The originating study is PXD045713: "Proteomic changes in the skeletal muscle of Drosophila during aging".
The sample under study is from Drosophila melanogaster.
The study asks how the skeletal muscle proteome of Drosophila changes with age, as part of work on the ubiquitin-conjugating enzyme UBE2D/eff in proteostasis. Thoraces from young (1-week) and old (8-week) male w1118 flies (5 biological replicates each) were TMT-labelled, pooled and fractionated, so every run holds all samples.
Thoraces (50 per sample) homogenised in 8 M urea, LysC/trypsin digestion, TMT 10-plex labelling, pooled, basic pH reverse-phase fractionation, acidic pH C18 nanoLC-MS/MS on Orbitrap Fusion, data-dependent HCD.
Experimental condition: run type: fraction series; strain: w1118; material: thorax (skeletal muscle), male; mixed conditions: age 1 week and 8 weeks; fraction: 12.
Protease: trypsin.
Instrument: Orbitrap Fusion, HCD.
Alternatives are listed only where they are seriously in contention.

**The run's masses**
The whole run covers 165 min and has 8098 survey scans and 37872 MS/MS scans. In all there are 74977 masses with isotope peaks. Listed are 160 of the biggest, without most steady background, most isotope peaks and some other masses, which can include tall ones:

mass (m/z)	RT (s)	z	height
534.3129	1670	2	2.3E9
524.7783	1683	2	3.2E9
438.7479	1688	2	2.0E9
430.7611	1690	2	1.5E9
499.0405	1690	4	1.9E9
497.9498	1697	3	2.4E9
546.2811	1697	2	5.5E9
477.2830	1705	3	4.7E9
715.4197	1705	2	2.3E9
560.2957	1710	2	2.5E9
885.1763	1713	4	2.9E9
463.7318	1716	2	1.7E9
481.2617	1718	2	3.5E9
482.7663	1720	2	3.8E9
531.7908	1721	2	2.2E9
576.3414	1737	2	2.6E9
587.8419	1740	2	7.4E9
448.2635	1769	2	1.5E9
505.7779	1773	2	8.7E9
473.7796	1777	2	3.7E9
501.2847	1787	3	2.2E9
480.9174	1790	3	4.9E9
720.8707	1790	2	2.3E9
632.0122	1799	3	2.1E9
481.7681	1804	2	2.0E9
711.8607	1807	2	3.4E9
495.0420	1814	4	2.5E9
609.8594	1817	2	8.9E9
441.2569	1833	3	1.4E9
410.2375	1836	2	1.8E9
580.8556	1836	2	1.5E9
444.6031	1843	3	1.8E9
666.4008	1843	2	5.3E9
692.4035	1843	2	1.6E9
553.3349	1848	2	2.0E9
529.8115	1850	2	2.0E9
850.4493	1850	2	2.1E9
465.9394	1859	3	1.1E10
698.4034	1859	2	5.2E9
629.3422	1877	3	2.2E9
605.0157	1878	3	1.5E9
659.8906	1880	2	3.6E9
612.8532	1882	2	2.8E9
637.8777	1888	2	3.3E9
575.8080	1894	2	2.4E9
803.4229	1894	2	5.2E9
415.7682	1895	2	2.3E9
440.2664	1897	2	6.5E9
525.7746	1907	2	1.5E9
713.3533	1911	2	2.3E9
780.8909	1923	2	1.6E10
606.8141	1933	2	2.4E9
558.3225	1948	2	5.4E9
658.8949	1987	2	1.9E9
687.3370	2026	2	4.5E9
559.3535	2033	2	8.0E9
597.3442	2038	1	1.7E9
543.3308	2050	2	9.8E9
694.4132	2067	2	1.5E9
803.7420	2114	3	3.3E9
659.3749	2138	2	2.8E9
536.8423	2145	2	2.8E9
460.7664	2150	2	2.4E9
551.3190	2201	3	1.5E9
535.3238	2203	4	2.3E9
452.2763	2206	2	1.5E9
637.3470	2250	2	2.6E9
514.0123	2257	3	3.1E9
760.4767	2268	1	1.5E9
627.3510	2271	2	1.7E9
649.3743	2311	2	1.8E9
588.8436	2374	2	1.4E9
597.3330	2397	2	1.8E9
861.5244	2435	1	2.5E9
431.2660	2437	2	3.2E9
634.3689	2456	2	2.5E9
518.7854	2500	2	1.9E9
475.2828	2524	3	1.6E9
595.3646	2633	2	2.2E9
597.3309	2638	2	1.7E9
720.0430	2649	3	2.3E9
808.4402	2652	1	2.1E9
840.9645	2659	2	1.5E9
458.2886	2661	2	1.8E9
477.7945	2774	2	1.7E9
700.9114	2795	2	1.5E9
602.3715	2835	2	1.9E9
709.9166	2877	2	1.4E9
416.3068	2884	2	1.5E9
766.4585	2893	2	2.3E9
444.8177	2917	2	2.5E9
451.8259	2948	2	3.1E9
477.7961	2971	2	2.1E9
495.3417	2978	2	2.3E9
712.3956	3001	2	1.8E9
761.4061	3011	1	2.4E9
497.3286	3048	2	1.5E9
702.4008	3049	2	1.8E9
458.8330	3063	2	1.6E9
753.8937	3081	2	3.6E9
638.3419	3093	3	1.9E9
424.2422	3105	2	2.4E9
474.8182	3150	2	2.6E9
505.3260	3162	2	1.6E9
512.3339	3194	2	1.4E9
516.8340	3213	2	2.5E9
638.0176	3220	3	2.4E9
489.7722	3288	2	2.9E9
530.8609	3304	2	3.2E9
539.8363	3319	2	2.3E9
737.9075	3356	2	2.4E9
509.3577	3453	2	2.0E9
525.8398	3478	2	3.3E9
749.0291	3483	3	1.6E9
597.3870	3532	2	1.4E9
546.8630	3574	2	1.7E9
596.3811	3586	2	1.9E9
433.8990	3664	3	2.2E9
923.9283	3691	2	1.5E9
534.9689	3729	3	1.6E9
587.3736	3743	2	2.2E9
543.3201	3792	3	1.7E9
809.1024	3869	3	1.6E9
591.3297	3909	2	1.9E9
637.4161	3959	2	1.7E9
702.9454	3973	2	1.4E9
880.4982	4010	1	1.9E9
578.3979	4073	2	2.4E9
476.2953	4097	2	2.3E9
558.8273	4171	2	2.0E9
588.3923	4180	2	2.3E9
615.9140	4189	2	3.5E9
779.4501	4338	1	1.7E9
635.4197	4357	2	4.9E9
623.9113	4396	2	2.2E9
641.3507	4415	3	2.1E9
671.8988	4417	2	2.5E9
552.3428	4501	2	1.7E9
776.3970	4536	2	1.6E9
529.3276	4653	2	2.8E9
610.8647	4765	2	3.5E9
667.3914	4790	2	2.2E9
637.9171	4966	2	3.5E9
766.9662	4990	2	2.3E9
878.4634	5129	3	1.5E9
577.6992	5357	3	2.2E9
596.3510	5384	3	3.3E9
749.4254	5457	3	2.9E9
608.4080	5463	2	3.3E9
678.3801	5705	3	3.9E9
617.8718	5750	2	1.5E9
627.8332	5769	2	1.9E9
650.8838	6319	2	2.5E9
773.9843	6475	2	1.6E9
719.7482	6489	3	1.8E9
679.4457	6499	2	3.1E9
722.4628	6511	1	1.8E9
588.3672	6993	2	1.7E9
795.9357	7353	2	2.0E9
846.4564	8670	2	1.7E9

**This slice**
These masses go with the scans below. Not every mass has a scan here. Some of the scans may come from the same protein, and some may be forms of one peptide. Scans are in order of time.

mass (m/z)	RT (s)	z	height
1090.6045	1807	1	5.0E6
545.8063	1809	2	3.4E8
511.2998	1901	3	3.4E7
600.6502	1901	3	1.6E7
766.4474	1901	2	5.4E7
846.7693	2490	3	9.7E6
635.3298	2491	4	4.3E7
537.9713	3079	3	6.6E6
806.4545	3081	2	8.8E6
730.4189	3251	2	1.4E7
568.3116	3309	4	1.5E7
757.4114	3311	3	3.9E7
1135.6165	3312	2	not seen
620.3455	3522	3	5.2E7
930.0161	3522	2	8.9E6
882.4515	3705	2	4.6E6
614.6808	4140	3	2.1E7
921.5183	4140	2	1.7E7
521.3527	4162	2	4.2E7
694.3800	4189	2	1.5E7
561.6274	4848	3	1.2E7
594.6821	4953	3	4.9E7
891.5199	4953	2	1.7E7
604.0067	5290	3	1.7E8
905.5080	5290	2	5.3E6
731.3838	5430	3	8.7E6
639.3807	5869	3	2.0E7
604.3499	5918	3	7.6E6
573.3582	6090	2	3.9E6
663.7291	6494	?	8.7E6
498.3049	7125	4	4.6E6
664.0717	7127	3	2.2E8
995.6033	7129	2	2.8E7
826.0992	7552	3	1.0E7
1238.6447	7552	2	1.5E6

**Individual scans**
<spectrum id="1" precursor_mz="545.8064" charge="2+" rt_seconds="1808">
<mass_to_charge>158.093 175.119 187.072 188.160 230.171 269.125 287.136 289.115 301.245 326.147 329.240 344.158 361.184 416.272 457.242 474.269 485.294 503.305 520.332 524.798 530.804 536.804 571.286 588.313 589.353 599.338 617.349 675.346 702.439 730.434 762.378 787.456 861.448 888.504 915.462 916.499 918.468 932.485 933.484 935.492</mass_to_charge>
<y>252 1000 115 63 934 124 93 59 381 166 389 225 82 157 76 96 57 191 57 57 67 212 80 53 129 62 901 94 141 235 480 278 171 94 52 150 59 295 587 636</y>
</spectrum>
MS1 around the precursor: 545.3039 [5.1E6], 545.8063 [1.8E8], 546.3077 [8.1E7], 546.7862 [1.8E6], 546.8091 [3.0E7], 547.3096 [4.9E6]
Labelled peaks: 175.119 is y1, 361.184 is y3, 474.269 is y4, 588.313 is y5, 675.346 is y6, 762.378 is y7, 329.240 is b1, 416.272 is b2, 503.305 is b3, 617.349 is b4, 730.434 is b5, 787.456 is b6, 916.499 is b7, 158.093 is y1-NH3, 287.136 is y2-NH3, 344.158 is y3-NH3, 457.242 is y4-NH3, 571.286 is y5-NH3, 485.294 is b3-H2O, 599.338 is b4-H2O, 301.245 is a1, 589.353 is a4, 702.439 is a5, 888.504 is a7, 536.804 is precursor-H2O^2, 187.072 is internal GE, 289.115 is internal SSN, 230.171 is intact tag
Best candidate: [+229.1629]-VSSNLGER
ID confidence: firm, 99%

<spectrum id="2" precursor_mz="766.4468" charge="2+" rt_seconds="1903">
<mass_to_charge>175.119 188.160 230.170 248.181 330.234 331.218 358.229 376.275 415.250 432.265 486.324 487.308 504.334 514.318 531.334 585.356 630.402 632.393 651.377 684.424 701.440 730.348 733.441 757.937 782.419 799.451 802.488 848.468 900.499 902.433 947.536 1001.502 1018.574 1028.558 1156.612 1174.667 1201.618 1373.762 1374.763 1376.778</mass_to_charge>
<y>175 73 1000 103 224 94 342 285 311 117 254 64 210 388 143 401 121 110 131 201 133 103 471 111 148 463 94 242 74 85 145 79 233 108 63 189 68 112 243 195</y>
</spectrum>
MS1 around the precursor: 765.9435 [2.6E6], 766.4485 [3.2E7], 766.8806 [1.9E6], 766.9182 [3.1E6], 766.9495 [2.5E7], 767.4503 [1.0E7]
Labelled peaks: 376.275 is y1, 504.334 is y2, 632.393 is y3, 733.441 is y4, 848.468 is y5, 947.536 is y6, 1018.574 is y7, 1174.667 is y9, 358.229 is b1, 415.250 is b2, 514.318 is b3, 585.356 is b4, 684.424 is b5, 799.451 is b6, 900.499 is b7, 1028.558 is b8, 1156.612 is b9, 487.308 is y2-NH3, 782.419 is b6-NH3, 330.234 is a1, 486.324 is a3, 757.937 is precursor-NH3^2, 230.170 is intact tag
Best candidate: [+229.1629]-QGVAVDTQQK[+229.1629]
ID confidence: firm, 99%

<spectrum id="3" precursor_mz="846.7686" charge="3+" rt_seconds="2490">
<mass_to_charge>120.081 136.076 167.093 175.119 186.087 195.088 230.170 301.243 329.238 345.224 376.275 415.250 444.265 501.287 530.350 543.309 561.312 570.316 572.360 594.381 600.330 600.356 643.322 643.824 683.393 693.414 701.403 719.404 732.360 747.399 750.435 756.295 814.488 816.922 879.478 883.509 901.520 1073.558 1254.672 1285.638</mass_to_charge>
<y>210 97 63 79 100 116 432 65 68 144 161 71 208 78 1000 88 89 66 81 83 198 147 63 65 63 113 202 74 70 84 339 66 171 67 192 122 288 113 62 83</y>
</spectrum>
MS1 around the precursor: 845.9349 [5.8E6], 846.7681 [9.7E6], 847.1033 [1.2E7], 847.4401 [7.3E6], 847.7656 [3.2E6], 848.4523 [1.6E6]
Labelled peaks: 376.275 is y1, 530.350 is y3, 693.414 is y4, 750.435 is y5, 879.478 is y6, 1073.558 is y8, 1285.638 is y10, 643.322 is y10^2, 329.238 is b1, 444.265 is b2, 501.287 is b3, 600.356 is b4, 701.403 is b5, 814.488 is b6, 901.520 is b7, 570.316 is b9^2, 683.393 is b5-H2O, 883.509 is b7-H2O, 561.312 is b9-H2O^2, 301.243 is a1, 572.360 is a4, 167.093 is internal GH-CO, 195.088 is internal GH, 136.076 is Y immonium, 230.170 is intact tag, 643.824 is y10^2 isotope
Best candidate: [+229.1629]-VDGVTLSHTNPDGHEGYPGK[+229.1629]
ID confidence: firm, 99%

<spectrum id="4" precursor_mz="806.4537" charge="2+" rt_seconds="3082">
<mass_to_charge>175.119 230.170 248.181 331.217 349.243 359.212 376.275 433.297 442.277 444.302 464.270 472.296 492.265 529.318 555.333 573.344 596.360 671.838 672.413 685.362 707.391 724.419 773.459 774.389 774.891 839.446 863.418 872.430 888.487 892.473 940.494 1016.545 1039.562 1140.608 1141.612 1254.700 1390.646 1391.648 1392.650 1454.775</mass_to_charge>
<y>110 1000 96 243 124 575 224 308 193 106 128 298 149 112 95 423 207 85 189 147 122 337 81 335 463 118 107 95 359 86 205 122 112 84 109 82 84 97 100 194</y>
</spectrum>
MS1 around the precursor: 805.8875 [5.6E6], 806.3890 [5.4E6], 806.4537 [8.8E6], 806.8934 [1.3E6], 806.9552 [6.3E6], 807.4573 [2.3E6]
Labelled peaks: 376.275 is y1, 433.297 is y2, 596.360 is y3, 724.419 is y4, 839.446 is y5, 940.494 is y6, 1039.562 is y7, 1140.608 is y8, 359.212 is b1, 472.296 is b2, 573.344 is b3, 672.413 is b4, 773.459 is b5, 888.487 is b6, 1016.545 is b7, 707.391 is y4-NH3, 555.333 is b3-H2O, 331.217 is a1, 444.302 is a2, 230.170 is intact tag, 1141.612 is y8 isotope
Best candidate: [+229.1629]-ELTVTDQYGK[+229.1629]
ID confidence: firm, 99%

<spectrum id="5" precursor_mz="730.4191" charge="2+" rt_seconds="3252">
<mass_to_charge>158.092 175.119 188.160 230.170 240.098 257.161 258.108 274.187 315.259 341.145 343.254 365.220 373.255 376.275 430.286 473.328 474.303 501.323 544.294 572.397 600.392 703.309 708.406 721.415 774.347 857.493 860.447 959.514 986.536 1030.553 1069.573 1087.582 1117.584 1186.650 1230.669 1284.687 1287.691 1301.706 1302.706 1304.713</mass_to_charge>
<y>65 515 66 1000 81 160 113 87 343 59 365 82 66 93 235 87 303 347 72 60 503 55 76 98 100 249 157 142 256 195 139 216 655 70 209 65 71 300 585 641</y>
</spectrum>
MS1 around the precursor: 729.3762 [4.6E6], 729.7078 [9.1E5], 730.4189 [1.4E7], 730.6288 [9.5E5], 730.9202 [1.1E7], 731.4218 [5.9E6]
Labelled peaks: 175.119 is y1, 274.187 is y2, 373.255 is y3, 474.303 is y4, 860.447 is y7, 959.514 is y8, 1030.553 is y9, 1117.584 is y10, 343.254 is b1, 430.286 is b2, 501.323 is b3, 600.392 is b4, 857.493 is b6, 986.536 is b7, 1087.582 is b8, 1186.650 is b9, 158.092 is y1-NH3, 257.161 is y2-NH3, 1069.573 is b8-H2O, 315.259 is a1, 473.328 is a3, 572.397 is a4, 721.415 is precursor-H2O^2, 240.098 is internal EQ-H2O, 258.108 is internal EQ, 230.170 is intact tag
Best candidate: [+229.1629]-LSAVEQETVVR
ID confidence: firm, 99%

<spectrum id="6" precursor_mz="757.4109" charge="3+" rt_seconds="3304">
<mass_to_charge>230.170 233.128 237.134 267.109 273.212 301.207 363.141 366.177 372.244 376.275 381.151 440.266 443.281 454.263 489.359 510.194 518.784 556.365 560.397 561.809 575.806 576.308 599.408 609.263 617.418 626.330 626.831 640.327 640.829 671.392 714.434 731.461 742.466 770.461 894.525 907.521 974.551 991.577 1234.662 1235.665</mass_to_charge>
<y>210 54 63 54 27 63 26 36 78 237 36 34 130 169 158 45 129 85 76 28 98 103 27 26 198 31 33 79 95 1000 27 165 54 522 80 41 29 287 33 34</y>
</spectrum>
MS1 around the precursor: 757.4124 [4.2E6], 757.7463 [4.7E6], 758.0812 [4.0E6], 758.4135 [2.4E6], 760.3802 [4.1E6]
Labelled peaks: 376.275 is y1, 489.359 is y2, 560.397 is y3, 617.418 is y4, 731.461 is y5, 894.525 is y6, 991.577 is y7, 1234.662 is y9, 301.207 is b1, 372.244 is b2, 443.281 is b3, 556.365 is b4, 671.392 is b5, 770.461 is b6, 907.521 is b7, 454.263 is b7^2, 518.784 is b8^2, 575.806 is b9^2, 640.327 is b10^2, 599.408 is y4-H2O, 714.434 is y5-NH3, 974.551 is y7-NH3, 273.212 is a1, 742.466 is a6, 237.134 is internal VH, 267.109 is internal HE, 363.141 is internal HEN-H2O, 366.177 is internal VHE, 381.151 is internal HEN, 510.194 is internal HENE, 230.170 is intact tag, 576.308 is b9^2 isotope, 640.829 is b10^2 isotope, 1235.665 is y9 isotope
Best candidate: [+229.1629]-AAALDVHENEPYNGALK[+229.1629]
ID confidence: firm, 99%

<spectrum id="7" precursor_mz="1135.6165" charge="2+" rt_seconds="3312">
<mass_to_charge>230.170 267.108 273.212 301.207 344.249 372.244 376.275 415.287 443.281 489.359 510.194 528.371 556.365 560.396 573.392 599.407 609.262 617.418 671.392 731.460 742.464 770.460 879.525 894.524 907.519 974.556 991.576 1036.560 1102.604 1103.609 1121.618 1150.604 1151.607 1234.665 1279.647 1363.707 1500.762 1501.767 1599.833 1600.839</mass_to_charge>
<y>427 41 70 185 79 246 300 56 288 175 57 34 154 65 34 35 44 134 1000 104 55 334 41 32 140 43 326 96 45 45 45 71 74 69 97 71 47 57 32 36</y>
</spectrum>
Same neutral mass as scan 6, in a different charge state and at about the same time. The peaks in common include scan 6's y1, y2, y3, y4, y5, y6, y7 and y9.
Labelled peaks: 376.275 is y1, 489.359 is y2, 560.396 is y3, 617.418 is y4, 731.460 is y5, 894.524 is y6, 991.576 is y7, 1234.665 is y9, 1363.707 is y10, 1500.762 is y11, 1599.833 is y12, 301.207 is b1, 372.244 is b2, 443.281 is b3, 556.365 is b4, 671.392 is b5, 770.460 is b6, 907.519 is b7, 1036.560 is b8, 1150.604 is b9, 1279.647 is b10, 599.407 is y4-H2O, 974.556 is y7-NH3, 1102.604 is y8-H2O, 273.212 is a1, 344.249 is a2, 415.287 is a3, 528.371 is a4, 742.464 is a6, 879.525 is a7, 267.108 is internal HE, 510.194 is internal HENE, 230.170 is intact tag, 1103.609 is y8-H2O isotope, 1151.607 is b9 isotope, 1501.767 is y11 isotope, 1600.839 is y12 isotope
Best candidate: [+229.1629]-AAALDVHENEPYNGALK[+229.1629]
ID confidence: firm, 99%

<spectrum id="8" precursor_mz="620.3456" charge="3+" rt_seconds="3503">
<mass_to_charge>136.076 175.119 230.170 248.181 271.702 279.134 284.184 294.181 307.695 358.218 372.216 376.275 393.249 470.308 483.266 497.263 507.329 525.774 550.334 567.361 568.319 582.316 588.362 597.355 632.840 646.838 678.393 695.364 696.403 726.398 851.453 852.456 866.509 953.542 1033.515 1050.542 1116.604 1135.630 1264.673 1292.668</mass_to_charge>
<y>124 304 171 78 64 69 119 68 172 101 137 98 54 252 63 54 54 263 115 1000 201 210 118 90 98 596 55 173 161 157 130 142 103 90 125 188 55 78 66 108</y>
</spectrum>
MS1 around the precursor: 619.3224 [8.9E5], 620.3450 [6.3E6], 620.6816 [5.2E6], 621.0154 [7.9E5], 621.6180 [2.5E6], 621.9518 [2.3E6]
Labelled peaks: 175.119 is y1, 470.308 is y4, 567.361 is y5, 284.184 is y5^2, 696.403 is y6, 866.509 is y8, 953.542 is y9, 1116.604 is y10, 307.695 is b3^2, 372.216 is b4^2, 497.263 is b6^2, 1050.542 is b7, 525.774 is b7^2, 582.316 is b8^2, 1292.668 is b9, 646.838 is b9^2, 695.364 is b10^2, 550.334 is y5-NH3, 678.393 is y6-H2O, 597.355 is b3-NH3, 726.398 is b4-NH3, 1033.515 is b7-NH3, 1264.673 is a9, 294.181 is internal PPV, 393.249 is internal PPVV, 136.076 is Y immonium, 230.170 is intact tag
Best candidate: [+229.1629]-LRDEYSGIEPPVVR
ID confidence: firm, 99%

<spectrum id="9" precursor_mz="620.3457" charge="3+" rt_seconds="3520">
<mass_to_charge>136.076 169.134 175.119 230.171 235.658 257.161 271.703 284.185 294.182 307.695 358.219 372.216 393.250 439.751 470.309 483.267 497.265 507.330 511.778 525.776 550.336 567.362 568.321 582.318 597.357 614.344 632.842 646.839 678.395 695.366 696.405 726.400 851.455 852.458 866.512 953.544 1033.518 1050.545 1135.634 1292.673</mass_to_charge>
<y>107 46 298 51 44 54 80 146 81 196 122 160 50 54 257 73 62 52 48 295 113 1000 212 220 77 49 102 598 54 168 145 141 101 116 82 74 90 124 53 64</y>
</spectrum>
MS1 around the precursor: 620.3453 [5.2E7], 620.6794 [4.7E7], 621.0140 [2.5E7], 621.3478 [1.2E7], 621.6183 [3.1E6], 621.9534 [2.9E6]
Same precursor as scan 8 and at about the same time. The peaks in common include scan 8's b10^2, y1, y4, y5, y5^2, y6, y8 and y9.
Labelled peaks: 175.119 is y1, 470.309 is y4, 235.658 is y4^2, 567.362 is y5, 284.185 is y5^2, 696.405 is y6, 866.512 is y8, 953.544 is y9, 307.695 is b3^2, 372.216 is b4^2, 497.265 is b6^2, 1050.545 is b7, 525.776 is b7^2, 582.318 is b8^2, 1292.673 is b9, 646.839 is b9^2, 695.366 is b10^2, 257.161 is y2-NH3, 550.336 is y5-NH3, 678.395 is y6-H2O, 597.357 is b3-NH3, 726.400 is b4-NH3, 1033.518 is b7-NH3, 614.344 is precursor-H2O^3, 294.182 is internal PPV, 393.250 is internal PPVV, 136.076 is Y immonium, 230.171 is intact tag
Best candidate: [+229.1629]-LRDEYSGIEPPVVR
ID confidence: firm, 99%

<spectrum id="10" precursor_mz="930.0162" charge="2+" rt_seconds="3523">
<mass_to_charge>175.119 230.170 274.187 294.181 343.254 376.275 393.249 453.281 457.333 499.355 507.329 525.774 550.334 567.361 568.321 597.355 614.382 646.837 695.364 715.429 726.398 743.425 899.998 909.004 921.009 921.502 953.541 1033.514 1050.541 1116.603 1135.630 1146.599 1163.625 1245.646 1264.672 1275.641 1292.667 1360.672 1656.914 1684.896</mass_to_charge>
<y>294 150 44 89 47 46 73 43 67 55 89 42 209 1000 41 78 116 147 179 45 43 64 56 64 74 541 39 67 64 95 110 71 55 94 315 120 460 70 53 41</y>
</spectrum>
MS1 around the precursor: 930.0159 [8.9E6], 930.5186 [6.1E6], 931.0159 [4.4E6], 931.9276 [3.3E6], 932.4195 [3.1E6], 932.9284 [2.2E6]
The same neutral mass as scan 9, at another charge and at about the same time. Recurring here: that scan's b7, b7^2, b9, b9^2, b10^2, y1, y5 and y9.
Labelled peaks: 175.119 is y1, 274.187 is y2, 567.361 is y5, 953.541 is y9, 1116.603 is y10, 1245.646 is y11, 1360.672 is y12, 343.254 is b1, 499.355 is b2, 614.382 is b3, 743.425 is b4, 1050.541 is b7, 525.774 is b7^2, 1163.625 is b8, 1292.667 is b9, 646.837 is b9^2, 695.364 is b10^2, 1684.896 is b13, 453.281 is y4-NH3, 550.334 is y5-NH3, 597.355 is b3-NH3, 726.398 is b4-NH3, 1033.514 is b7-NH3, 1146.599 is b8-NH3, 1275.641 is b9-NH3, 715.429 is a4, 1135.630 is a8, 1264.672 is a9, 1656.914 is a13, 921.009 is precursor-H2O^2, 921.502 is precursor-NH3^2, 294.181 is internal PPV, 393.249 is internal PPVV, 230.170 is intact tag
Best candidate: [+229.1629]-LRDEYSGIEPPVVR
ID confidence: firm, 99%

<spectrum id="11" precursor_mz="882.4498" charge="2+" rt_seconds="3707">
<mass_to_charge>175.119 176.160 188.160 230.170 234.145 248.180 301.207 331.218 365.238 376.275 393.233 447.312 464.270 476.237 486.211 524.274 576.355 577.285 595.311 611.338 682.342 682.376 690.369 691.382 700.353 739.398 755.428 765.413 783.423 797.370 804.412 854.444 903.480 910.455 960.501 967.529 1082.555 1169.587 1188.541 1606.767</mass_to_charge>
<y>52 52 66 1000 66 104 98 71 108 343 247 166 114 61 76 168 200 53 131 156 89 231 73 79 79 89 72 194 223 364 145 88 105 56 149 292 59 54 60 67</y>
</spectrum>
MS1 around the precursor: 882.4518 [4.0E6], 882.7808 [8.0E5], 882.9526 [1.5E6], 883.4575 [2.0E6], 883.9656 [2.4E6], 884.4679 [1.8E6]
Labelled peaks: 376.275 is y1, 447.312 is y2, 576.355 is y3, 691.382 is y4, 854.444 is y5, 967.529 is y6, 1082.555 is y7, 1169.587 is y8, 393.233 is b1, 524.274 is b2, 595.311 is b3, 682.342 is b4, 797.370 is b5, 910.455 is b6, 1188.541 is b8, 365.238 is a1, 230.170 is intact tag
Best candidate: [+229.1629]-YMASDLYDEAK[+229.1629]
ID confidence: firm, 99%

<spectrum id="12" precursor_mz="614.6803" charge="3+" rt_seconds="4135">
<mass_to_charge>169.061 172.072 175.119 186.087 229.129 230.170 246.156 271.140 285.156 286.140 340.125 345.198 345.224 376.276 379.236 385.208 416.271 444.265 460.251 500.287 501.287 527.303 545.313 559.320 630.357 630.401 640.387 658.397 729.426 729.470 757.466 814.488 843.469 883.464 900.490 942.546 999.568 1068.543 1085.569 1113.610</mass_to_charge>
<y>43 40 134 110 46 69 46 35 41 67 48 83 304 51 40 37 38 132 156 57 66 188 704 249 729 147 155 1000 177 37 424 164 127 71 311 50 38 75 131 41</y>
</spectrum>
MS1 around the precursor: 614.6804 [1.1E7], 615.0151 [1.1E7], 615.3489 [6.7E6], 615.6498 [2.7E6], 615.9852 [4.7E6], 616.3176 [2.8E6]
Labelled peaks: 175.119 is y1, 246.156 is y2, 345.224 is y3, 460.251 is y4, 559.320 is y5, 630.357 is y6, 729.426 is y7, 843.469 is y8, 900.490 is y9, 1085.569 is y11, 345.198 is b1, 444.265 is b2, 545.313 is b3, 658.397 is b4, 757.466 is b5, 814.488 is b6, 942.546 is b7, 999.568 is b8, 1113.610 is b9, 229.129 is y2-NH3, 883.464 is y9-NH3, 1068.543 is y11-NH3, 527.303 is b3-H2O, 640.387 is b4-H2O, 416.271 is a2, 630.401 is a4, 729.470 is a5, 172.072 is internal GN, 186.087 is internal GQ, 271.140 is internal GNV, 285.156 is internal VGQ, 286.140 is internal AVD, 385.208 is internal VAVD, 230.170 is intact tag
Best candidate: [+229.1629]-DVTIVGQGNVAVDVAR
ID confidence: firm, 99%

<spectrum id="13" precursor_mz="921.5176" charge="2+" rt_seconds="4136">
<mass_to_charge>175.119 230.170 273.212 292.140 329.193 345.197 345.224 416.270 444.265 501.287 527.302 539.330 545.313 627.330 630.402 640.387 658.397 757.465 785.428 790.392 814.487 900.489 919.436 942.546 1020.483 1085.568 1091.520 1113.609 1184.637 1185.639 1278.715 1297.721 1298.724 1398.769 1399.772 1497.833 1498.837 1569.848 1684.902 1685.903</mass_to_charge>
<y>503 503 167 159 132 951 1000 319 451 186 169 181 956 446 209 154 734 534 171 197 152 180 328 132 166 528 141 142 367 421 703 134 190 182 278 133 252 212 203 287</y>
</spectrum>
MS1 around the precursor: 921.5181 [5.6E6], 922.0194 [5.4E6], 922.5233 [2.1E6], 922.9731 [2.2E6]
The same neutral mass as scan 12, in a different charge state and at about the same time. Recurring here: scan 12's b5, b6, b7, b9, y1, y3, y9 and y11.
Labelled peaks: 175.119 is y1, 345.224 is y3, 900.489 is y9, 1085.568 is y11, 1184.637 is y12, 1297.721 is y13, 1398.769 is y14, 345.197 is b1, 444.265 is b2, 545.313 is b3, 658.397 is b4, 757.465 is b5, 814.487 is b6, 942.546 is b7, 1113.609 is b9, 527.302 is b3-H2O, 640.387 is b4-H2O, 416.270 is a2, 630.402 is a4, 230.170 is intact tag, 1185.639 is y12 isotope, 1298.724 is y13 isotope, 1399.772 is y14 isotope
Best candidate: [+229.1629]-DVTIVGQGNVAVDVAR
ID confidence: firm, 99%

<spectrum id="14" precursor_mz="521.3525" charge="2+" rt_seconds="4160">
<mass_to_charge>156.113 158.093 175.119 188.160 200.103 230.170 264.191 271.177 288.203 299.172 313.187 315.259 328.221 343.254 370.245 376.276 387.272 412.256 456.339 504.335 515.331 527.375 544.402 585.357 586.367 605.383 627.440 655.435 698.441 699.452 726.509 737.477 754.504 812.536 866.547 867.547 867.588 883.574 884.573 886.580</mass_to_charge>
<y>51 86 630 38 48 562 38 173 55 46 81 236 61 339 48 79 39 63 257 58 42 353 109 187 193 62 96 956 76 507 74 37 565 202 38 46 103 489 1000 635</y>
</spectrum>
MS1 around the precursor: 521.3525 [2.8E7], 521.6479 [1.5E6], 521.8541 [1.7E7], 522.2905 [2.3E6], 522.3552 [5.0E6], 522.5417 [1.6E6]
Labelled peaks: 175.119 is y1, 288.203 is y2, 387.272 is y3, 515.331 is y4, 586.367 is y5, 699.452 is y6, 343.254 is b1, 456.339 is b2, 527.375 is b3, 655.435 is b4, 754.504 is b5, 867.588 is b6, 158.093 is y1-NH3, 271.177 is y2-NH3, 370.245 is y3-NH3, 737.477 is b5-NH3, 315.259 is a1, 627.440 is a4, 726.509 is a5, 200.103 is internal AQ, 299.172 is internal AQV, 313.187 is internal IAQ, 412.256 is internal IAQV, 230.170 is intact tag
Best candidate: [+229.1629]-IIAQVIR
ID confidence: firm, 99%

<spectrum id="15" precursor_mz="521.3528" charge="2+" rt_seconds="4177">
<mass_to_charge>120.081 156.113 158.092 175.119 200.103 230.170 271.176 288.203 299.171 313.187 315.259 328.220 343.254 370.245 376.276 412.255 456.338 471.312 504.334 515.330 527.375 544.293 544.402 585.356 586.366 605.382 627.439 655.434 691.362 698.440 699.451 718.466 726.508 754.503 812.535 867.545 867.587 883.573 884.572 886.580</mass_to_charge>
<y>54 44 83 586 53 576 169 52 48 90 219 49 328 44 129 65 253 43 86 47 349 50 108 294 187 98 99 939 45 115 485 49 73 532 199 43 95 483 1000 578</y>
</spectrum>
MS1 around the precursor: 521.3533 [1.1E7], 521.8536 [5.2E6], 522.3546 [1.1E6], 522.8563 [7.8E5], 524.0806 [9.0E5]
Same precursor as scan 14 and at about the same time. Recurring here: scan 14's b4, b5, b6, y1, y2, y4, y5 and y6.
Labelled peaks: 175.119 is y1, 288.203 is y2, 515.330 is y4, 586.366 is y5, 699.451 is y6, 343.254 is b1, 456.338 is b2, 527.375 is b3, 655.434 is b4, 754.503 is b5, 867.587 is b6, 158.092 is y1-NH3, 271.176 is y2-NH3, 370.245 is y3-NH3, 315.259 is a1, 627.439 is a4, 726.508 is a5, 200.103 is internal AQ, 299.171 is internal AQV, 313.187 is internal IAQ, 412.255 is internal IAQV, 230.170 is intact tag
Best candidate: [+229.1629]-IIAQVIR
ID confidence: firm, 99%

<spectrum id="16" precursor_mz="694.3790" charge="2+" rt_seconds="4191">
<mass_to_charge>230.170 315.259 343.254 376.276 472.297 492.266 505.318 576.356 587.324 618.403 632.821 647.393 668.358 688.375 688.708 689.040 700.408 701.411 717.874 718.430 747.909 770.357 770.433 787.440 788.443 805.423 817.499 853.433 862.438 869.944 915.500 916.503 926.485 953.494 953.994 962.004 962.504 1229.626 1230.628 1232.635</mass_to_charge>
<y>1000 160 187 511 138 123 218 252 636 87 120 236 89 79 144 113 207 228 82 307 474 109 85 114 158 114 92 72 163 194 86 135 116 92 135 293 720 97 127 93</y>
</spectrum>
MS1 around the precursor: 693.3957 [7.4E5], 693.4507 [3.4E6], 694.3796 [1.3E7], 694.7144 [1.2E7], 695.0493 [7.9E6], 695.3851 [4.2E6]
Labelled peaks: 376.276 is y1, 618.403 is y3, 492.266 is b2, 770.357 is b4, 230.170 is intact tag
Best candidate: [+229.1629]-FDYDELK[+229.1629]
ID confidence: good, 90%

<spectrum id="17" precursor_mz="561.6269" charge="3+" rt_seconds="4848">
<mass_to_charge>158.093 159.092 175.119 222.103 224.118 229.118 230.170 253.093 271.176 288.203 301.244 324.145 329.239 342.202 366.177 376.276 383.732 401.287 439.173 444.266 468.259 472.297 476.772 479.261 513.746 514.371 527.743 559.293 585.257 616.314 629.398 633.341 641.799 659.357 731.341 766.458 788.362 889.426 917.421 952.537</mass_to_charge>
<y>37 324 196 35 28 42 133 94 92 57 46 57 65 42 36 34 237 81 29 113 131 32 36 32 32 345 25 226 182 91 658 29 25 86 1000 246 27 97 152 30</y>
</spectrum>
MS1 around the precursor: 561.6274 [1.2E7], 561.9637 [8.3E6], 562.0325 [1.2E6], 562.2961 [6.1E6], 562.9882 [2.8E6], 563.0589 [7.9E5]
Labelled peaks: 175.119 is y1, 288.203 is y2, 401.287 is y3, 514.371 is y4, 629.398 is y5, 766.458 is y6, 383.732 is y6^2, 952.537 is y7, 476.772 is y7^2, 329.239 is b1, 444.266 is b2, 559.293 is b3, 616.314 is b4, 731.341 is b5, 917.421 is b6, 527.743 is b7^2, 585.257 is b8^2, 641.799 is b9^2, 158.093 is y1-NH3, 271.176 is y2-NH3, 468.259 is y7-NH3^2, 301.244 is a1, 889.426 is a6, 229.118 is internal DL, 253.093 is internal HD, 324.145 is internal WH, 342.202 is internal DLI, 366.177 is internal HDL, 439.173 is internal DWH, 479.261 is internal HDLI, 159.092 is W immonium, 230.170 is intact tag
Best candidate: [+229.1629]-VDDGDWHDLILR
ID confidence: firm, 99%

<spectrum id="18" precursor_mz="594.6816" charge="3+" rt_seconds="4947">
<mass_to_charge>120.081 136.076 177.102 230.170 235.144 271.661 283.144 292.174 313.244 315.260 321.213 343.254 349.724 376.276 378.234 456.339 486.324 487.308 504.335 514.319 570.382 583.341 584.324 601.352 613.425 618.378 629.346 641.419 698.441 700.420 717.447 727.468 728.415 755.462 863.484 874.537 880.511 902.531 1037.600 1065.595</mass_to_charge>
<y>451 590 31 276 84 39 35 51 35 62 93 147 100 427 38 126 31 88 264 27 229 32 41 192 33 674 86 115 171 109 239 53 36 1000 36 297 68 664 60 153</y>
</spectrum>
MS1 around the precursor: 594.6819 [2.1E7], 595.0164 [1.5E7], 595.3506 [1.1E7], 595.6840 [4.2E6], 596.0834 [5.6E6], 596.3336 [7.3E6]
Labelled peaks: 376.276 is y1, 504.335 is y2, 618.378 is y3, 717.447 is y4, 880.511 is y5, 343.254 is b1, 456.339 is b2, 570.382 is b3, 641.419 is b4, 698.441 is b5, 755.462 is b6, 902.531 is b7, 1065.595 is b8, 486.324 is y2-H2O, 487.308 is y2-NH3, 601.352 is y3-NH3, 700.420 is y4-NH3, 863.484 is y5-NH3, 315.260 is a1, 613.425 is a4, 727.468 is a6, 874.537 is a7, 1037.600 is a8, 120.081 is F immonium, 136.076 is Y immonium, 230.170 is intact tag
Best candidate: [+229.1629]-IINAGGFYVNQK[+229.1629]
ID confidence: firm, 99%

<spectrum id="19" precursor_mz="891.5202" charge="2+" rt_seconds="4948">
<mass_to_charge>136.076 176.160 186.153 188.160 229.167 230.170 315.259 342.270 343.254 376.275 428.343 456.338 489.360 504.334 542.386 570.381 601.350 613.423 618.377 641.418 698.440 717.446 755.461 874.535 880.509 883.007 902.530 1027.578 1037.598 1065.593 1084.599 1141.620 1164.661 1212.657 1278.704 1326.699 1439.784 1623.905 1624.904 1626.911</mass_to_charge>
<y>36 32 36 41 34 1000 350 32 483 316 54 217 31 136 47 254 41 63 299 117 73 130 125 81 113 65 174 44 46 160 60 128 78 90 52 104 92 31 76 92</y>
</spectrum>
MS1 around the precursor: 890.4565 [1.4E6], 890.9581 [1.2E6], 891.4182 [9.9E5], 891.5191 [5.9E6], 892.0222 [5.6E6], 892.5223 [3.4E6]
The same neutral mass as scan 18, in a different charge state and at about the same time. The peaks in common include that scan's b6, b7, b8, y1, y2, y3, y4 and y5.
Labelled peaks: 376.275 is y1, 504.334 is y2, 618.377 is y3, 717.446 is y4, 880.509 is y5, 1027.578 is y6, 1084.599 is y7, 1141.620 is y8, 1212.657 is y9, 1326.699 is y10, 1439.784 is y11, 343.254 is b1, 456.338 is b2, 570.381 is b3, 641.418 is b4, 698.440 is b5, 755.461 is b6, 902.530 is b7, 1065.593 is b8, 1164.661 is b9, 1278.704 is b10, 601.350 is y3-NH3, 315.259 is a1, 428.343 is a2, 542.386 is a3, 613.423 is a4, 874.535 is a7, 1037.598 is a8, 883.007 is precursor-NH3^2, 136.076 is Y immonium, 230.170 is intact tag
Best candidate: [+229.1629]-IINAGGFYVNQK[+229.1629]
ID confidence: firm, 99%

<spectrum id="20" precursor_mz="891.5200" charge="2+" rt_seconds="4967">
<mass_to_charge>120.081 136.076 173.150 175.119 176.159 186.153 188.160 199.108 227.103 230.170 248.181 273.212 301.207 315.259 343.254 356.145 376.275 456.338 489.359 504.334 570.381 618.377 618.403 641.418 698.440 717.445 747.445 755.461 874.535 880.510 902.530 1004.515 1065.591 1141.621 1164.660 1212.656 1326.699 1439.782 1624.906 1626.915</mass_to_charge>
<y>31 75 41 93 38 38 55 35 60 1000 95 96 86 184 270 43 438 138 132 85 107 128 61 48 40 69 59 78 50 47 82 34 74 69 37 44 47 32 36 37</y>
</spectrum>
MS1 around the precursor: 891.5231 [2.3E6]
The same precursor as scan 19 and at about the same time. The peaks in common include scan 19's y2, y3, y4, y5, y8, y9, y10 and y11.
Labelled peaks: 376.275 is y1, 504.334 is y2, 618.377 is y3, 717.445 is y4, 880.510 is y5, 1141.621 is y8, 1212.656 is y9, 1326.699 is y10, 1439.782 is y11, 343.254 is b1, 456.338 is b2, 570.381 is b3, 641.418 is b4, 698.440 is b5, 755.461 is b6, 902.530 is b7, 1065.591 is b8, 1164.660 is b9, 315.259 is a1, 874.535 is a7, 120.081 is F immonium, 136.076 is Y immonium, 230.170 is intact tag
Best candidate: [+229.1629]-IINAGGFYVNQK[+229.1629]
ID confidence: firm, 99%

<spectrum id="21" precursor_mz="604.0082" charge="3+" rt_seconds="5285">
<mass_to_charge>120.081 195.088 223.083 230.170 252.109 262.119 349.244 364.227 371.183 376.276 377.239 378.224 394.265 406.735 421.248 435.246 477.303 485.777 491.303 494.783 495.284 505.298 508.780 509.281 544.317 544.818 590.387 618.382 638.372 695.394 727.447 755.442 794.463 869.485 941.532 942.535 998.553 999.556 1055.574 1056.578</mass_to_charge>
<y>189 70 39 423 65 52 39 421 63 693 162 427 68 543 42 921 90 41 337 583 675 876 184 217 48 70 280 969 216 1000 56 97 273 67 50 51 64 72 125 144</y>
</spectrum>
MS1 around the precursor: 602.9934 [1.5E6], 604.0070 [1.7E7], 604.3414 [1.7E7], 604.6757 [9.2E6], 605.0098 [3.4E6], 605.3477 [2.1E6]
Labelled peaks: 376.276 is y1, 491.303 is y2, 638.372 is y3, 695.394 is y4, 794.463 is y5, 941.532 is y6, 998.553 is y7, 1055.574 is y8, 377.239 is b1, 505.298 is b2, 618.382 is b3, 755.442 is b4, 378.224 is b4^2, 406.735 is b5^2, 869.485 is b6, 435.246 is b6^2, 508.780 is b7^2, 349.244 is a1, 477.303 is a2, 590.387 is a3, 727.447 is a4, 195.088 is internal HG, 252.109 is internal HGG, 262.119 is internal GGF, 120.081 is F immonium, 230.170 is intact tag, 509.281 is b7^2 isotope, 942.535 is y6 isotope, 999.556 is y7 isotope, 1056.578 is y8 isotope
Best candidate: [+229.1629]-FQLHGGFVGFDK[+229.1629]
ID confidence: firm, 99%

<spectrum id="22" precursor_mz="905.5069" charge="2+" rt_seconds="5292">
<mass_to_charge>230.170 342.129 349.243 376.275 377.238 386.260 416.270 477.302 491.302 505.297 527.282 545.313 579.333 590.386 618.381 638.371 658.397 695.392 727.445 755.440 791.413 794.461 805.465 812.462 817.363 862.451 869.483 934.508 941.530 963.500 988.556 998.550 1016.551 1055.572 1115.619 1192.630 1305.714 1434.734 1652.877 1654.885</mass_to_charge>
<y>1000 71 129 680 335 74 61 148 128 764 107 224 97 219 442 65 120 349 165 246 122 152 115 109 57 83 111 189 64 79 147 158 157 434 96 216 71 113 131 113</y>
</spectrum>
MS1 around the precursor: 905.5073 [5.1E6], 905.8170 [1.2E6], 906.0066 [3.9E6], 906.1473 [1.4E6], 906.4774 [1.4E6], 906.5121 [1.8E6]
Same neutral mass as scan 21, at another charge and at about the same time. Recurring here: that scan's y1, y2, y3, y4, y5, y6, y7 and y8.
Labelled peaks: 376.275 is y1, 491.302 is y2, 638.371 is y3, 695.392 is y4, 794.461 is y5, 941.530 is y6, 998.550 is y7, 1055.572 is y8, 1192.630 is y9, 1305.714 is y10, 377.238 is b1, 505.297 is b2, 618.381 is b3, 755.440 is b4, 812.462 is b5, 869.483 is b6, 1016.551 is b7, 1115.619 is b8, 1434.734 is b11, 349.243 is a1, 477.302 is a2, 590.386 is a3, 727.445 is a4, 988.556 is a7, 230.170 is intact tag
Best candidate: [+229.1629]-FQLHGGFVGFDK[+229.1629]
ID confidence: firm, 99%

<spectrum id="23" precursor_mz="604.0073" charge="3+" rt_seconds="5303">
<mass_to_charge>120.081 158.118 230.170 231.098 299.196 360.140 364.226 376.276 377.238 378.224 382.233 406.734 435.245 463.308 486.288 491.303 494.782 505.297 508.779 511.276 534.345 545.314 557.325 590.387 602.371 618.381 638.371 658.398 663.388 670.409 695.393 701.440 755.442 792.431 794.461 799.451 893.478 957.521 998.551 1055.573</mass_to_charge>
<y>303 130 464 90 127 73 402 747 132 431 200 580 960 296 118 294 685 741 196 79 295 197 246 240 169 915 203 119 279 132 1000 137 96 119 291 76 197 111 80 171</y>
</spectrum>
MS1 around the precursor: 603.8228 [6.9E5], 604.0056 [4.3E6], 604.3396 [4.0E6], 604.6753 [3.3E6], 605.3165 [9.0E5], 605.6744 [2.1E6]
Same neutral mass as scan 22, at another charge and at about the same time. The peaks in common include scan 22's b4, y1, y2, y3, y4, y5, y7 and y8.
Labelled peaks: 376.276 is y1, 491.303 is y2, 638.371 is y3, 695.393 is y4, 794.461 is y5, 998.551 is y7, 1055.573 is y8, 377.238 is b1, 505.297 is b2, 618.381 is b3, 755.442 is b4, 378.224 is b4^2, 406.734 is b5^2, 435.245 is b6^2, 508.779 is b7^2, 590.387 is a3, 120.081 is F immonium, 230.170 is intact tag
Best candidate: [+229.1629]-FQLHGGFVGFDK[+229.1629]
ID confidence: firm, 99%

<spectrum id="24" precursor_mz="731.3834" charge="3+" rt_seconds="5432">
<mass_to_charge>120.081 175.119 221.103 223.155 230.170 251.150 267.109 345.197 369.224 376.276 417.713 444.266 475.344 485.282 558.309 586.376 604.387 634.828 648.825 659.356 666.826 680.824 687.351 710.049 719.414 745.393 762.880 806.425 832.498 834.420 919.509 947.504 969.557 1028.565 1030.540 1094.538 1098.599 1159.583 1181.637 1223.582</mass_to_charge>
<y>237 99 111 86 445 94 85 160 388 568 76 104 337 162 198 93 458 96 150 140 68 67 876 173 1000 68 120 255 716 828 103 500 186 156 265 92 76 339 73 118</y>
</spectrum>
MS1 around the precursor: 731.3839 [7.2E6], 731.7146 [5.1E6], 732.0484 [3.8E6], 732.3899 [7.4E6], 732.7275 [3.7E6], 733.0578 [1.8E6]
Labelled peaks: 376.276 is y1, 475.344 is y2, 604.387 is y3, 719.414 is y4, 832.498 is y5, 969.557 is y6, 485.282 is y6^2, 1098.599 is y7, 345.197 is b1, 444.266 is b2, 558.309 is b3, 687.351 is b4, 834.420 is b5, 947.504 is b6, 1094.538 is b7, 1223.582 is b8, 680.824 is b9^2, 586.376 is y3-H2O, 1181.637 is y8-CH4SO, 1030.540 is b7-CH4SO, 1159.583 is b8-CH4SO, 659.356 is a4, 806.425 is a5, 919.509 is a6, 710.049 is precursor-CH4SO^3, 223.155 is internal HL-CO, 251.150 is internal HL, 267.109 is internal EH, 120.081 is F immonium, 230.170 is intact tag
Best candidate: [+229.1629]-DVNEFLM[+15.9949]EHLDEVK[+229.1629]
ID confidence: firm, 99%

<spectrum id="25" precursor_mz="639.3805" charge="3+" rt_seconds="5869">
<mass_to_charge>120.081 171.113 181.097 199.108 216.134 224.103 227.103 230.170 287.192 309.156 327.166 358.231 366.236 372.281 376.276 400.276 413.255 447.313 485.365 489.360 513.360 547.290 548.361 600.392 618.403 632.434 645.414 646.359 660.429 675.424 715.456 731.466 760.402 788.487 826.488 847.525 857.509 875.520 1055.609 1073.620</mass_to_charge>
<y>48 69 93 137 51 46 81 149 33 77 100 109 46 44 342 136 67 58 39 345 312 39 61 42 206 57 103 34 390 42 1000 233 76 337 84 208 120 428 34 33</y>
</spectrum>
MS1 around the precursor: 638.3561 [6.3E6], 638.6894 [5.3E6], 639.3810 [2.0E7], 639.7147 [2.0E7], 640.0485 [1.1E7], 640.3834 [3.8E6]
Labelled peaks: 376.276 is y1, 489.360 is y2, 618.403 is y3, 715.456 is y4, 358.231 is y4^2, 287.192 is b1, 400.276 is b2, 513.360 is b3, 660.429 is b4, 731.466 is b5, 788.487 is b6, 875.520 is b7, 1073.620 is b9, 600.392 is y3-H2O, 826.488 is y5-NH3, 413.255 is y5-H2O^2, 857.509 is b7-H2O, 1055.609 is b9-H2O, 372.281 is a2, 485.365 is a3, 632.434 is a4, 847.525 is a7, 171.113 is internal PT-CO, 181.097 is internal PT-H2O, 199.108 is internal PT, 227.103 is internal PE, 309.156 is internal PTQ-H2O, 327.166 is internal PTQ, 120.081 is F immonium, 230.170 is intact tag
Best candidate: [+229.1629]-GLLFAGSPTQPELK[+229.1629]
ID confidence: firm, 99%

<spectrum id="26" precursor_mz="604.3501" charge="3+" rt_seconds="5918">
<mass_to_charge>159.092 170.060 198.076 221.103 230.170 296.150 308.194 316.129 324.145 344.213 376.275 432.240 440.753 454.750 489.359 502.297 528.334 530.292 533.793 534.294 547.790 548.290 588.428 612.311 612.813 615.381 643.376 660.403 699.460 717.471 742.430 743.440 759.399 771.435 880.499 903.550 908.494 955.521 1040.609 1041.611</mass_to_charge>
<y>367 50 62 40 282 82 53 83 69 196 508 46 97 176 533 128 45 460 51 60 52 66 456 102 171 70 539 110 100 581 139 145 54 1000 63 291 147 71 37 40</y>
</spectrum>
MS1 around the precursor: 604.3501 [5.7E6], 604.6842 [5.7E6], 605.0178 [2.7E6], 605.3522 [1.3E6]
Labelled peaks: 376.275 is y1, 489.359 is y2, 588.428 is y3, 717.471 is y4, 903.550 is y5, 1040.609 is y6, 344.213 is b1, 530.292 is b2, 643.376 is b3, 771.435 is b4, 908.494 is b5, 454.750 is b5^2, 547.790 is b6^2, 612.311 is b7^2, 699.460 is y4-H2O, 502.297 is a2, 615.381 is a3, 743.440 is a4, 880.499 is a5, 296.150 is internal HW-CO, 316.129 is internal WE, 324.145 is internal HW, 159.092 is W immonium, 230.170 is intact tag, 548.290 is b6^2 isotope, 1041.611 is y6 isotope
Best candidate: [+229.1629]-NWLQHWEVLK[+229.1629]
ID confidence: firm, 99%

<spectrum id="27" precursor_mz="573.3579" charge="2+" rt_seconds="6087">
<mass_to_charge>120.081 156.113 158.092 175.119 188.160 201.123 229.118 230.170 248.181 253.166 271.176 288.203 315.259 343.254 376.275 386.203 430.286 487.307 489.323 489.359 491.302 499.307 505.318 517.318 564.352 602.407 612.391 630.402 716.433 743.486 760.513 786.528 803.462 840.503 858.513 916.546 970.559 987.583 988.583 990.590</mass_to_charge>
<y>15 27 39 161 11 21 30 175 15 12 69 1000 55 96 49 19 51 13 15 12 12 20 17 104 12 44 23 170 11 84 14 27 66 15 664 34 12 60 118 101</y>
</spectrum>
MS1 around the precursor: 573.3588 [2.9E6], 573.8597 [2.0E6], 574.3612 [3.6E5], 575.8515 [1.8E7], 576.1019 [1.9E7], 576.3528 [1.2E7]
Labelled peaks: 175.119 is y1, 288.203 is y2, 716.433 is y6, 803.462 is y7, 343.254 is b1, 430.286 is b2, 517.318 is b3, 630.402 is b4, 743.486 is b5, 858.513 is b6, 158.092 is y1-NH3, 271.176 is y2-NH3, 386.203 is y3-NH3, 499.307 is b3-H2O, 612.391 is b4-H2O, 840.503 is b6-H2O, 315.259 is a1, 489.323 is a3, 602.407 is a4, 564.352 is precursor-H2O^2, 201.123 is internal SL, 229.118 is internal LD, 230.170 is intact tag
Best candidate: [+229.1629]-LSSLLDLR
ID confidence: firm, 99%

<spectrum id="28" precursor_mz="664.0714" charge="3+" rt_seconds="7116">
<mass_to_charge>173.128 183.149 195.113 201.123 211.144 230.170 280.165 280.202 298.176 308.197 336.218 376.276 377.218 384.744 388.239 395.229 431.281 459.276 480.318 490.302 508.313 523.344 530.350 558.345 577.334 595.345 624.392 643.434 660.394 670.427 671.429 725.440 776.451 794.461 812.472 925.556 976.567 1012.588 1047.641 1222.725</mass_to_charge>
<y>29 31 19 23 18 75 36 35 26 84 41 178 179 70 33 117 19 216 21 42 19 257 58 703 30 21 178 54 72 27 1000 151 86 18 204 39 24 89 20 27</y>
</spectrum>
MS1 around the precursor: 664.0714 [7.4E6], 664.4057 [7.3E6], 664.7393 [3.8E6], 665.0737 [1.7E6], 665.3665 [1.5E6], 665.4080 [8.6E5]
Labelled peaks: 376.276 is y1, 523.344 is y2, 624.392 is y3, 725.440 is y4, 812.472 is y5, 925.556 is y6, 1012.588 is y7, 1222.725 is y9, 660.394 is y10^2, 388.239 is b2, 459.276 is b3, 558.345 is b4, 671.429 is b5, 794.461 is y5-H2O, 1047.641 is b9-H2O, 431.281 is a3, 530.350 is a4, 643.434 is a5, 173.128 is internal IS-CO, 183.149 is internal IP-CO, 195.113 is internal PP, 201.123 is internal IS, 211.144 is internal IP, 280.165 is internal PIS-H2O, 298.176 is internal PIS, 308.197 is internal IPP, 395.229 is internal PPIS, 508.313 is internal PPISL, 595.345 is internal PPISLS, 230.170 is intact tag
Best candidate: [+229.1629]-SAAVIPPISLSTTFK[+229.1629]
ID confidence: firm, 99%

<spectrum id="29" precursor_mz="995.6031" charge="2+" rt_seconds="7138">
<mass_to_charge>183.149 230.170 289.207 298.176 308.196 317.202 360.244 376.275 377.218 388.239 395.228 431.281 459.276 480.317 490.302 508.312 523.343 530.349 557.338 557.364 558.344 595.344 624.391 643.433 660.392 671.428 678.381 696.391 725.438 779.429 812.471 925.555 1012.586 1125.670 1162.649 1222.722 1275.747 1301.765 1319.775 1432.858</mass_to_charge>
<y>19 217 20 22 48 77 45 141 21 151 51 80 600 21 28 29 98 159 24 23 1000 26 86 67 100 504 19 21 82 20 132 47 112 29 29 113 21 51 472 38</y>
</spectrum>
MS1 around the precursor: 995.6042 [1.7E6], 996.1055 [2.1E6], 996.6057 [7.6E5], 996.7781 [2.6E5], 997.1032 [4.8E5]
Same neutral mass as scan 28, in a different charge state and at about the same time. The peaks in common include that scan's y2, y3, y4, y5, y6, y7, y9 and y10^2.
Labelled peaks: 376.275 is y1, 523.343 is y2, 624.391 is y3, 725.438 is y4, 812.471 is y5, 925.555 is y6, 1012.586 is y7, 1125.670 is y8, 1222.722 is y9, 1319.775 is y10, 660.392 is y10^2, 1432.858 is y11, 317.202 is b1, 388.239 is b2, 459.276 is b3, 558.344 is b4, 671.428 is b5, 1301.765 is y10-H2O, 289.207 is a1, 360.244 is a2, 431.281 is a3, 530.349 is a4, 643.433 is a5, 298.176 is internal PIS, 308.196 is internal IPP, 395.228 is internal PPIS, 508.312 is internal PPISL, 595.344 is internal PPISLS, 230.170 is intact tag
Best candidate: [+229.1629]-SAAVIPPISLSTTFK[+229.1629]
ID confidence: firm, 99%

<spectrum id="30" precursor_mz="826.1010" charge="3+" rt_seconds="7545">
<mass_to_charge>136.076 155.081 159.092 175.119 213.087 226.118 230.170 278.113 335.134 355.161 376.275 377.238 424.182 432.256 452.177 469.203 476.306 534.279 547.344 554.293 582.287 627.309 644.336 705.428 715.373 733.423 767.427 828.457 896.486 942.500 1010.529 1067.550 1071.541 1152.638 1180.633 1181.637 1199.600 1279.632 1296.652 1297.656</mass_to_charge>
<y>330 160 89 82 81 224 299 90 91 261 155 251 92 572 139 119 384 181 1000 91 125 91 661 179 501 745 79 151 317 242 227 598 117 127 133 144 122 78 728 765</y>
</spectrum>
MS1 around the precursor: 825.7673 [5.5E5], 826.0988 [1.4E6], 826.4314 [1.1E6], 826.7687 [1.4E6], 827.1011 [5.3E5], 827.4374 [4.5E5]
Labelled peaks: 175.119 is y1, 432.256 is y4, 644.336 is y6, 715.373 is y7, 828.457 is y8, 942.500 is y9, 1071.541 is y10, 1199.600 is y12, 1296.652 is y13, 377.238 is b1, 476.306 is b2, 547.344 is b3, 733.423 is b4, 896.486 is b5, 1010.529 is b6, 1067.550 is b7, 1180.633 is b8, 627.309 is y6-NH3, 1279.632 is y13-NH3, 705.428 is a4, 1152.638 is a8, 155.081 is internal PG, 213.087 is internal PD, 226.118 is internal PGA, 278.113 is internal YN, 335.134 is internal YNG, 355.161 is internal PGAE, 469.203 is internal PGAEN, 582.287 is internal PGAENL, 136.076 is Y immonium, 159.092 is W immonium, 230.170 is intact tag, 1181.637 is b8 isotope, 1297.656 is y13 isotope
Best candidate: [+229.1629]-FVAWYNGLPGAENLAPDLSGR
ID confidence: firm, 99%

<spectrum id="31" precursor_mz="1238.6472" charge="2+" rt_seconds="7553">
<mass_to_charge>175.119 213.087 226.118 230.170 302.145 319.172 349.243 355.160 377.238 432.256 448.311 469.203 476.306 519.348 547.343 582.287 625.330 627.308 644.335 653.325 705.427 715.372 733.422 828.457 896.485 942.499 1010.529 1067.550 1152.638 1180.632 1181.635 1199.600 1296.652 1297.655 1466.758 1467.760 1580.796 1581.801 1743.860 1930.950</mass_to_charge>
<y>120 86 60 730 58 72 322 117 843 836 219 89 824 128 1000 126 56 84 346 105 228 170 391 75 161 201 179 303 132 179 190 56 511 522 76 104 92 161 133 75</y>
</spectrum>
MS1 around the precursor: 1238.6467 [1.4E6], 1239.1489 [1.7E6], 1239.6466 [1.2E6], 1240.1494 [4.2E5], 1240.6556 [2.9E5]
The same neutral mass as scan 30, in a different charge state and at about the same time. Recurring here: scan 30's y1, y4, y6, y7, y8, y9, y12 and y13.
Labelled peaks: 175.119 is y1, 319.172 is y3, 432.256 is y4, 644.335 is y6, 715.372 is y7, 828.457 is y8, 942.499 is y9, 1199.600 is y12, 1296.652 is y13, 1466.758 is y15, 1580.796 is y16, 1743.860 is y17, 377.238 is b1, 476.306 is b2, 547.343 is b3, 733.422 is b4, 896.485 is b5, 1010.529 is b6, 1067.550 is b7, 1180.632 is b8, 302.145 is y3-NH3, 627.308 is y6-NH3, 349.243 is a1, 448.311 is a2, 519.348 is a3, 705.427 is a4, 1152.638 is a8, 213.087 is internal PD, 226.118 is internal PGA, 355.160 is internal PGAE, 469.203 is internal PGAEN, 582.287 is internal PGAENL, 230.170 is intact tag, 1181.635 is b8 isotope, 1297.655 is y13 isotope, 1467.760 is y15 isotope, 1581.801 is y16 isotope
Best candidate: [+229.1629]-FVAWYNGLPGAENLAPDLSGR
ID confidence: firm, 99%

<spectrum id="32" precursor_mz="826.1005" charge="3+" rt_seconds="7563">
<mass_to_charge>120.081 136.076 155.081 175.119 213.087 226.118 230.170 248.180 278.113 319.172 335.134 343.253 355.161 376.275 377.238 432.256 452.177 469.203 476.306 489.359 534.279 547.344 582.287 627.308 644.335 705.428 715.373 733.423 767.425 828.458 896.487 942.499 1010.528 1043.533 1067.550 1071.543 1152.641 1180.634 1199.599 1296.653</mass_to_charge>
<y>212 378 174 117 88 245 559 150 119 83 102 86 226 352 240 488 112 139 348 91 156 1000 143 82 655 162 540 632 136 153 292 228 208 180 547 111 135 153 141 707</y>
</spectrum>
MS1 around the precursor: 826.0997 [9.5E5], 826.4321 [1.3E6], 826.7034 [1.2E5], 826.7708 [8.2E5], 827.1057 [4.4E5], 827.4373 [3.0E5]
Same neutral mass as scan 31, at another charge and at about the same time. Recurring here: scan 31's y3, y4, y6, y7, y8, y9, y12 and y13.
Labelled peaks: 175.119 is y1, 319.172 is y3, 432.256 is y4, 644.335 is y6, 715.373 is y7, 828.458 is y8, 942.499 is y9, 1071.543 is y10, 1199.599 is y12, 1296.653 is y13, 377.238 is b1, 476.306 is b2, 547.344 is b3, 733.423 is b4, 896.487 is b5, 1010.528 is b6, 1067.550 is b7, 1180.634 is b8, 627.308 is y6-NH3, 705.428 is a4, 1152.641 is a8, 155.081 is internal PG, 213.087 is internal PD, 226.118 is internal PGA, 278.113 is internal YN, 335.134 is internal YNG, 355.161 is internal PGAE, 469.203 is internal PGAEN, 582.287 is internal PGAENL, 120.081 is F immonium, 136.076 is Y immonium, 230.170 is intact tag
Best candidate: [+229.1629]-FVAWYNGLPGAENLAPDLSGR
ID confidence: firm, 99%

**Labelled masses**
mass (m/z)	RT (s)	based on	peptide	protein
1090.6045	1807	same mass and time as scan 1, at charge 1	[+229.1629]-VSSNLGER	Galactose mutarotase (C5WLR2)
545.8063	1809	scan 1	[+229.1629]-VSSNLGER	Galactose mutarotase (C5WLR2)
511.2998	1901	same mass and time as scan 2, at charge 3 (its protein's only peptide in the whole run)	[+229.1629]-QGVAVDTQQK[+229.1629]	mbf1 (rests on one peptide)
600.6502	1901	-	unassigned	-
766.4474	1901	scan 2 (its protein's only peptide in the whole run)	[+229.1629]-QGVAVDTQQK[+229.1629]	mbf1 (rests on one peptide)
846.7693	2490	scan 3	[+229.1629]-VDGVTLSHTNPDGHEGYPGK[+229.1629]	Galactose mutarotase (C5WLR2)
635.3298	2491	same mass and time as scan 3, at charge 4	[+229.1629]-VDGVTLSHTNPDGHEGYPGK[+229.1629]	Galactose mutarotase (C5WLR2)
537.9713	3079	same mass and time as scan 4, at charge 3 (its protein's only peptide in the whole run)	[+229.1629]-ELTVTDQYGK[+229.1629]	Syt4 (rests on one peptide)
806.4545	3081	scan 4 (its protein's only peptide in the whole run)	[+229.1629]-ELTVTDQYGK[+229.1629]	Syt4 (rests on one peptide)
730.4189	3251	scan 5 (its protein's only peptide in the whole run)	[+229.1629]-LSAVEQETVVR	Gyf (rests on one peptide)
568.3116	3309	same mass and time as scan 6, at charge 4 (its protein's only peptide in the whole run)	[+229.1629]-AAALDVHENEPYNGALK[+229.1629]	CtBP-RE (rests on one peptide)
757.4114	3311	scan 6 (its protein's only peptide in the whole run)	[+229.1629]-AAALDVHENEPYNGALK[+229.1629]	CtBP-RE (rests on one peptide)
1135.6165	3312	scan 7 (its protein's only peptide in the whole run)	[+229.1629]-AAALDVHENEPYNGALK[+229.1629]	CtBP-RE (rests on one peptide)
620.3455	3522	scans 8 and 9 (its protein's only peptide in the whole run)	[+229.1629]-LRDEYSGIEPPVVR	Ance (rests on one peptide)
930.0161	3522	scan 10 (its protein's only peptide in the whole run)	[+229.1629]-LRDEYSGIEPPVVR	Ance (rests on one peptide)
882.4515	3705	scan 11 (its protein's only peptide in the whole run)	[+229.1629]-YMASDLYDEAK[+229.1629]	Mic26-27 (rests on one peptide)
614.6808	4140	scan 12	[+229.1629]-DVTIVGQGNVAVDVAR	dare
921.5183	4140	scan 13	[+229.1629]-DVTIVGQGNVAVDVAR	dare
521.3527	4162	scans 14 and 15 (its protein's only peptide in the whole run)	[+229.1629]-IIAQVIR	Uncharacterized protein, isoform B (Q9W2Z7) (rests on one peptide)
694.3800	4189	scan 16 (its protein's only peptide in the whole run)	[+229.1629]-FDYDELK[+229.1629]	Uncharacterized protein, isoform B (Q0KI25) (rests on one peptide)
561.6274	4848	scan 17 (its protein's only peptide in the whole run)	[+229.1629]-VDDGDWHDLILR	Nrx-1 (rests on one peptide)
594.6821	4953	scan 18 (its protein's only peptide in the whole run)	[+229.1629]-IINAGGFYVNQK[+229.1629]	TyrRS-m (rests on one peptide)
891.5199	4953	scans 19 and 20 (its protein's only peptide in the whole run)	[+229.1629]-IINAGGFYVNQK[+229.1629]	TyrRS-m (rests on one peptide)
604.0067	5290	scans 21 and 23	[+229.1629]-FQLHGGFVGFDK[+229.1629]	Galactose mutarotase (C5WLR2)
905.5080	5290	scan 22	[+229.1629]-FQLHGGFVGFDK[+229.1629]	Galactose mutarotase (C5WLR2)
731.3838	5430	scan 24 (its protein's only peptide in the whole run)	[+229.1629]-DVNEFLM[+15.9949]EHLDEVK[+229.1629]	Ate1 (rests on one peptide)
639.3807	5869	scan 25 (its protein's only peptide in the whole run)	[+229.1629]-GLLFAGSPTQPELK[+229.1629]	Nup214 (rests on one peptide)
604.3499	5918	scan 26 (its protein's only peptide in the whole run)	[+229.1629]-NWLQHWEVLK[+229.1629]	GH12359p (Q9VDK9) (rests on one peptide)
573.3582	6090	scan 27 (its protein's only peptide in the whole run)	[+229.1629]-LSSLLDLR	Protein FAM91A1 (Q9XZ12) (rests on one peptide)
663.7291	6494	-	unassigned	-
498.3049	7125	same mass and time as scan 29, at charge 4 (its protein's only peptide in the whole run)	[+229.1629]-SAAVIPPISLSTTFK[+229.1629]	Cth (rests on one peptide)
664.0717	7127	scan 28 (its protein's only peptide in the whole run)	[+229.1629]-SAAVIPPISLSTTFK[+229.1629]	Cth (rests on one peptide)
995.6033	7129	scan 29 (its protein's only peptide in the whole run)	[+229.1629]-SAAVIPPISLSTTFK[+229.1629]	Cth (rests on one peptide)
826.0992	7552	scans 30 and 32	[+229.1629]-FVAWYNGLPGAENLAPDLSGR	dare
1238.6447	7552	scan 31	[+229.1629]-FVAWYNGLPGAENLAPDLSGR	dare

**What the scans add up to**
- Scans 1, 3, 21, 22 and 23: 3 peptides of Galactose mutarotase (CG10467-RA, C5WLR2). These scans cover residues 118-129, 139-158 and 244-251 of its 370 residues.
- Scans 12, 13, 30, 31 and 32: 2 peptides of NADPH:adrenodoxin oxidoreductase, mitochondrial (dare, Q9V3T9). These scans cover residues 149-185 of its 466 residues.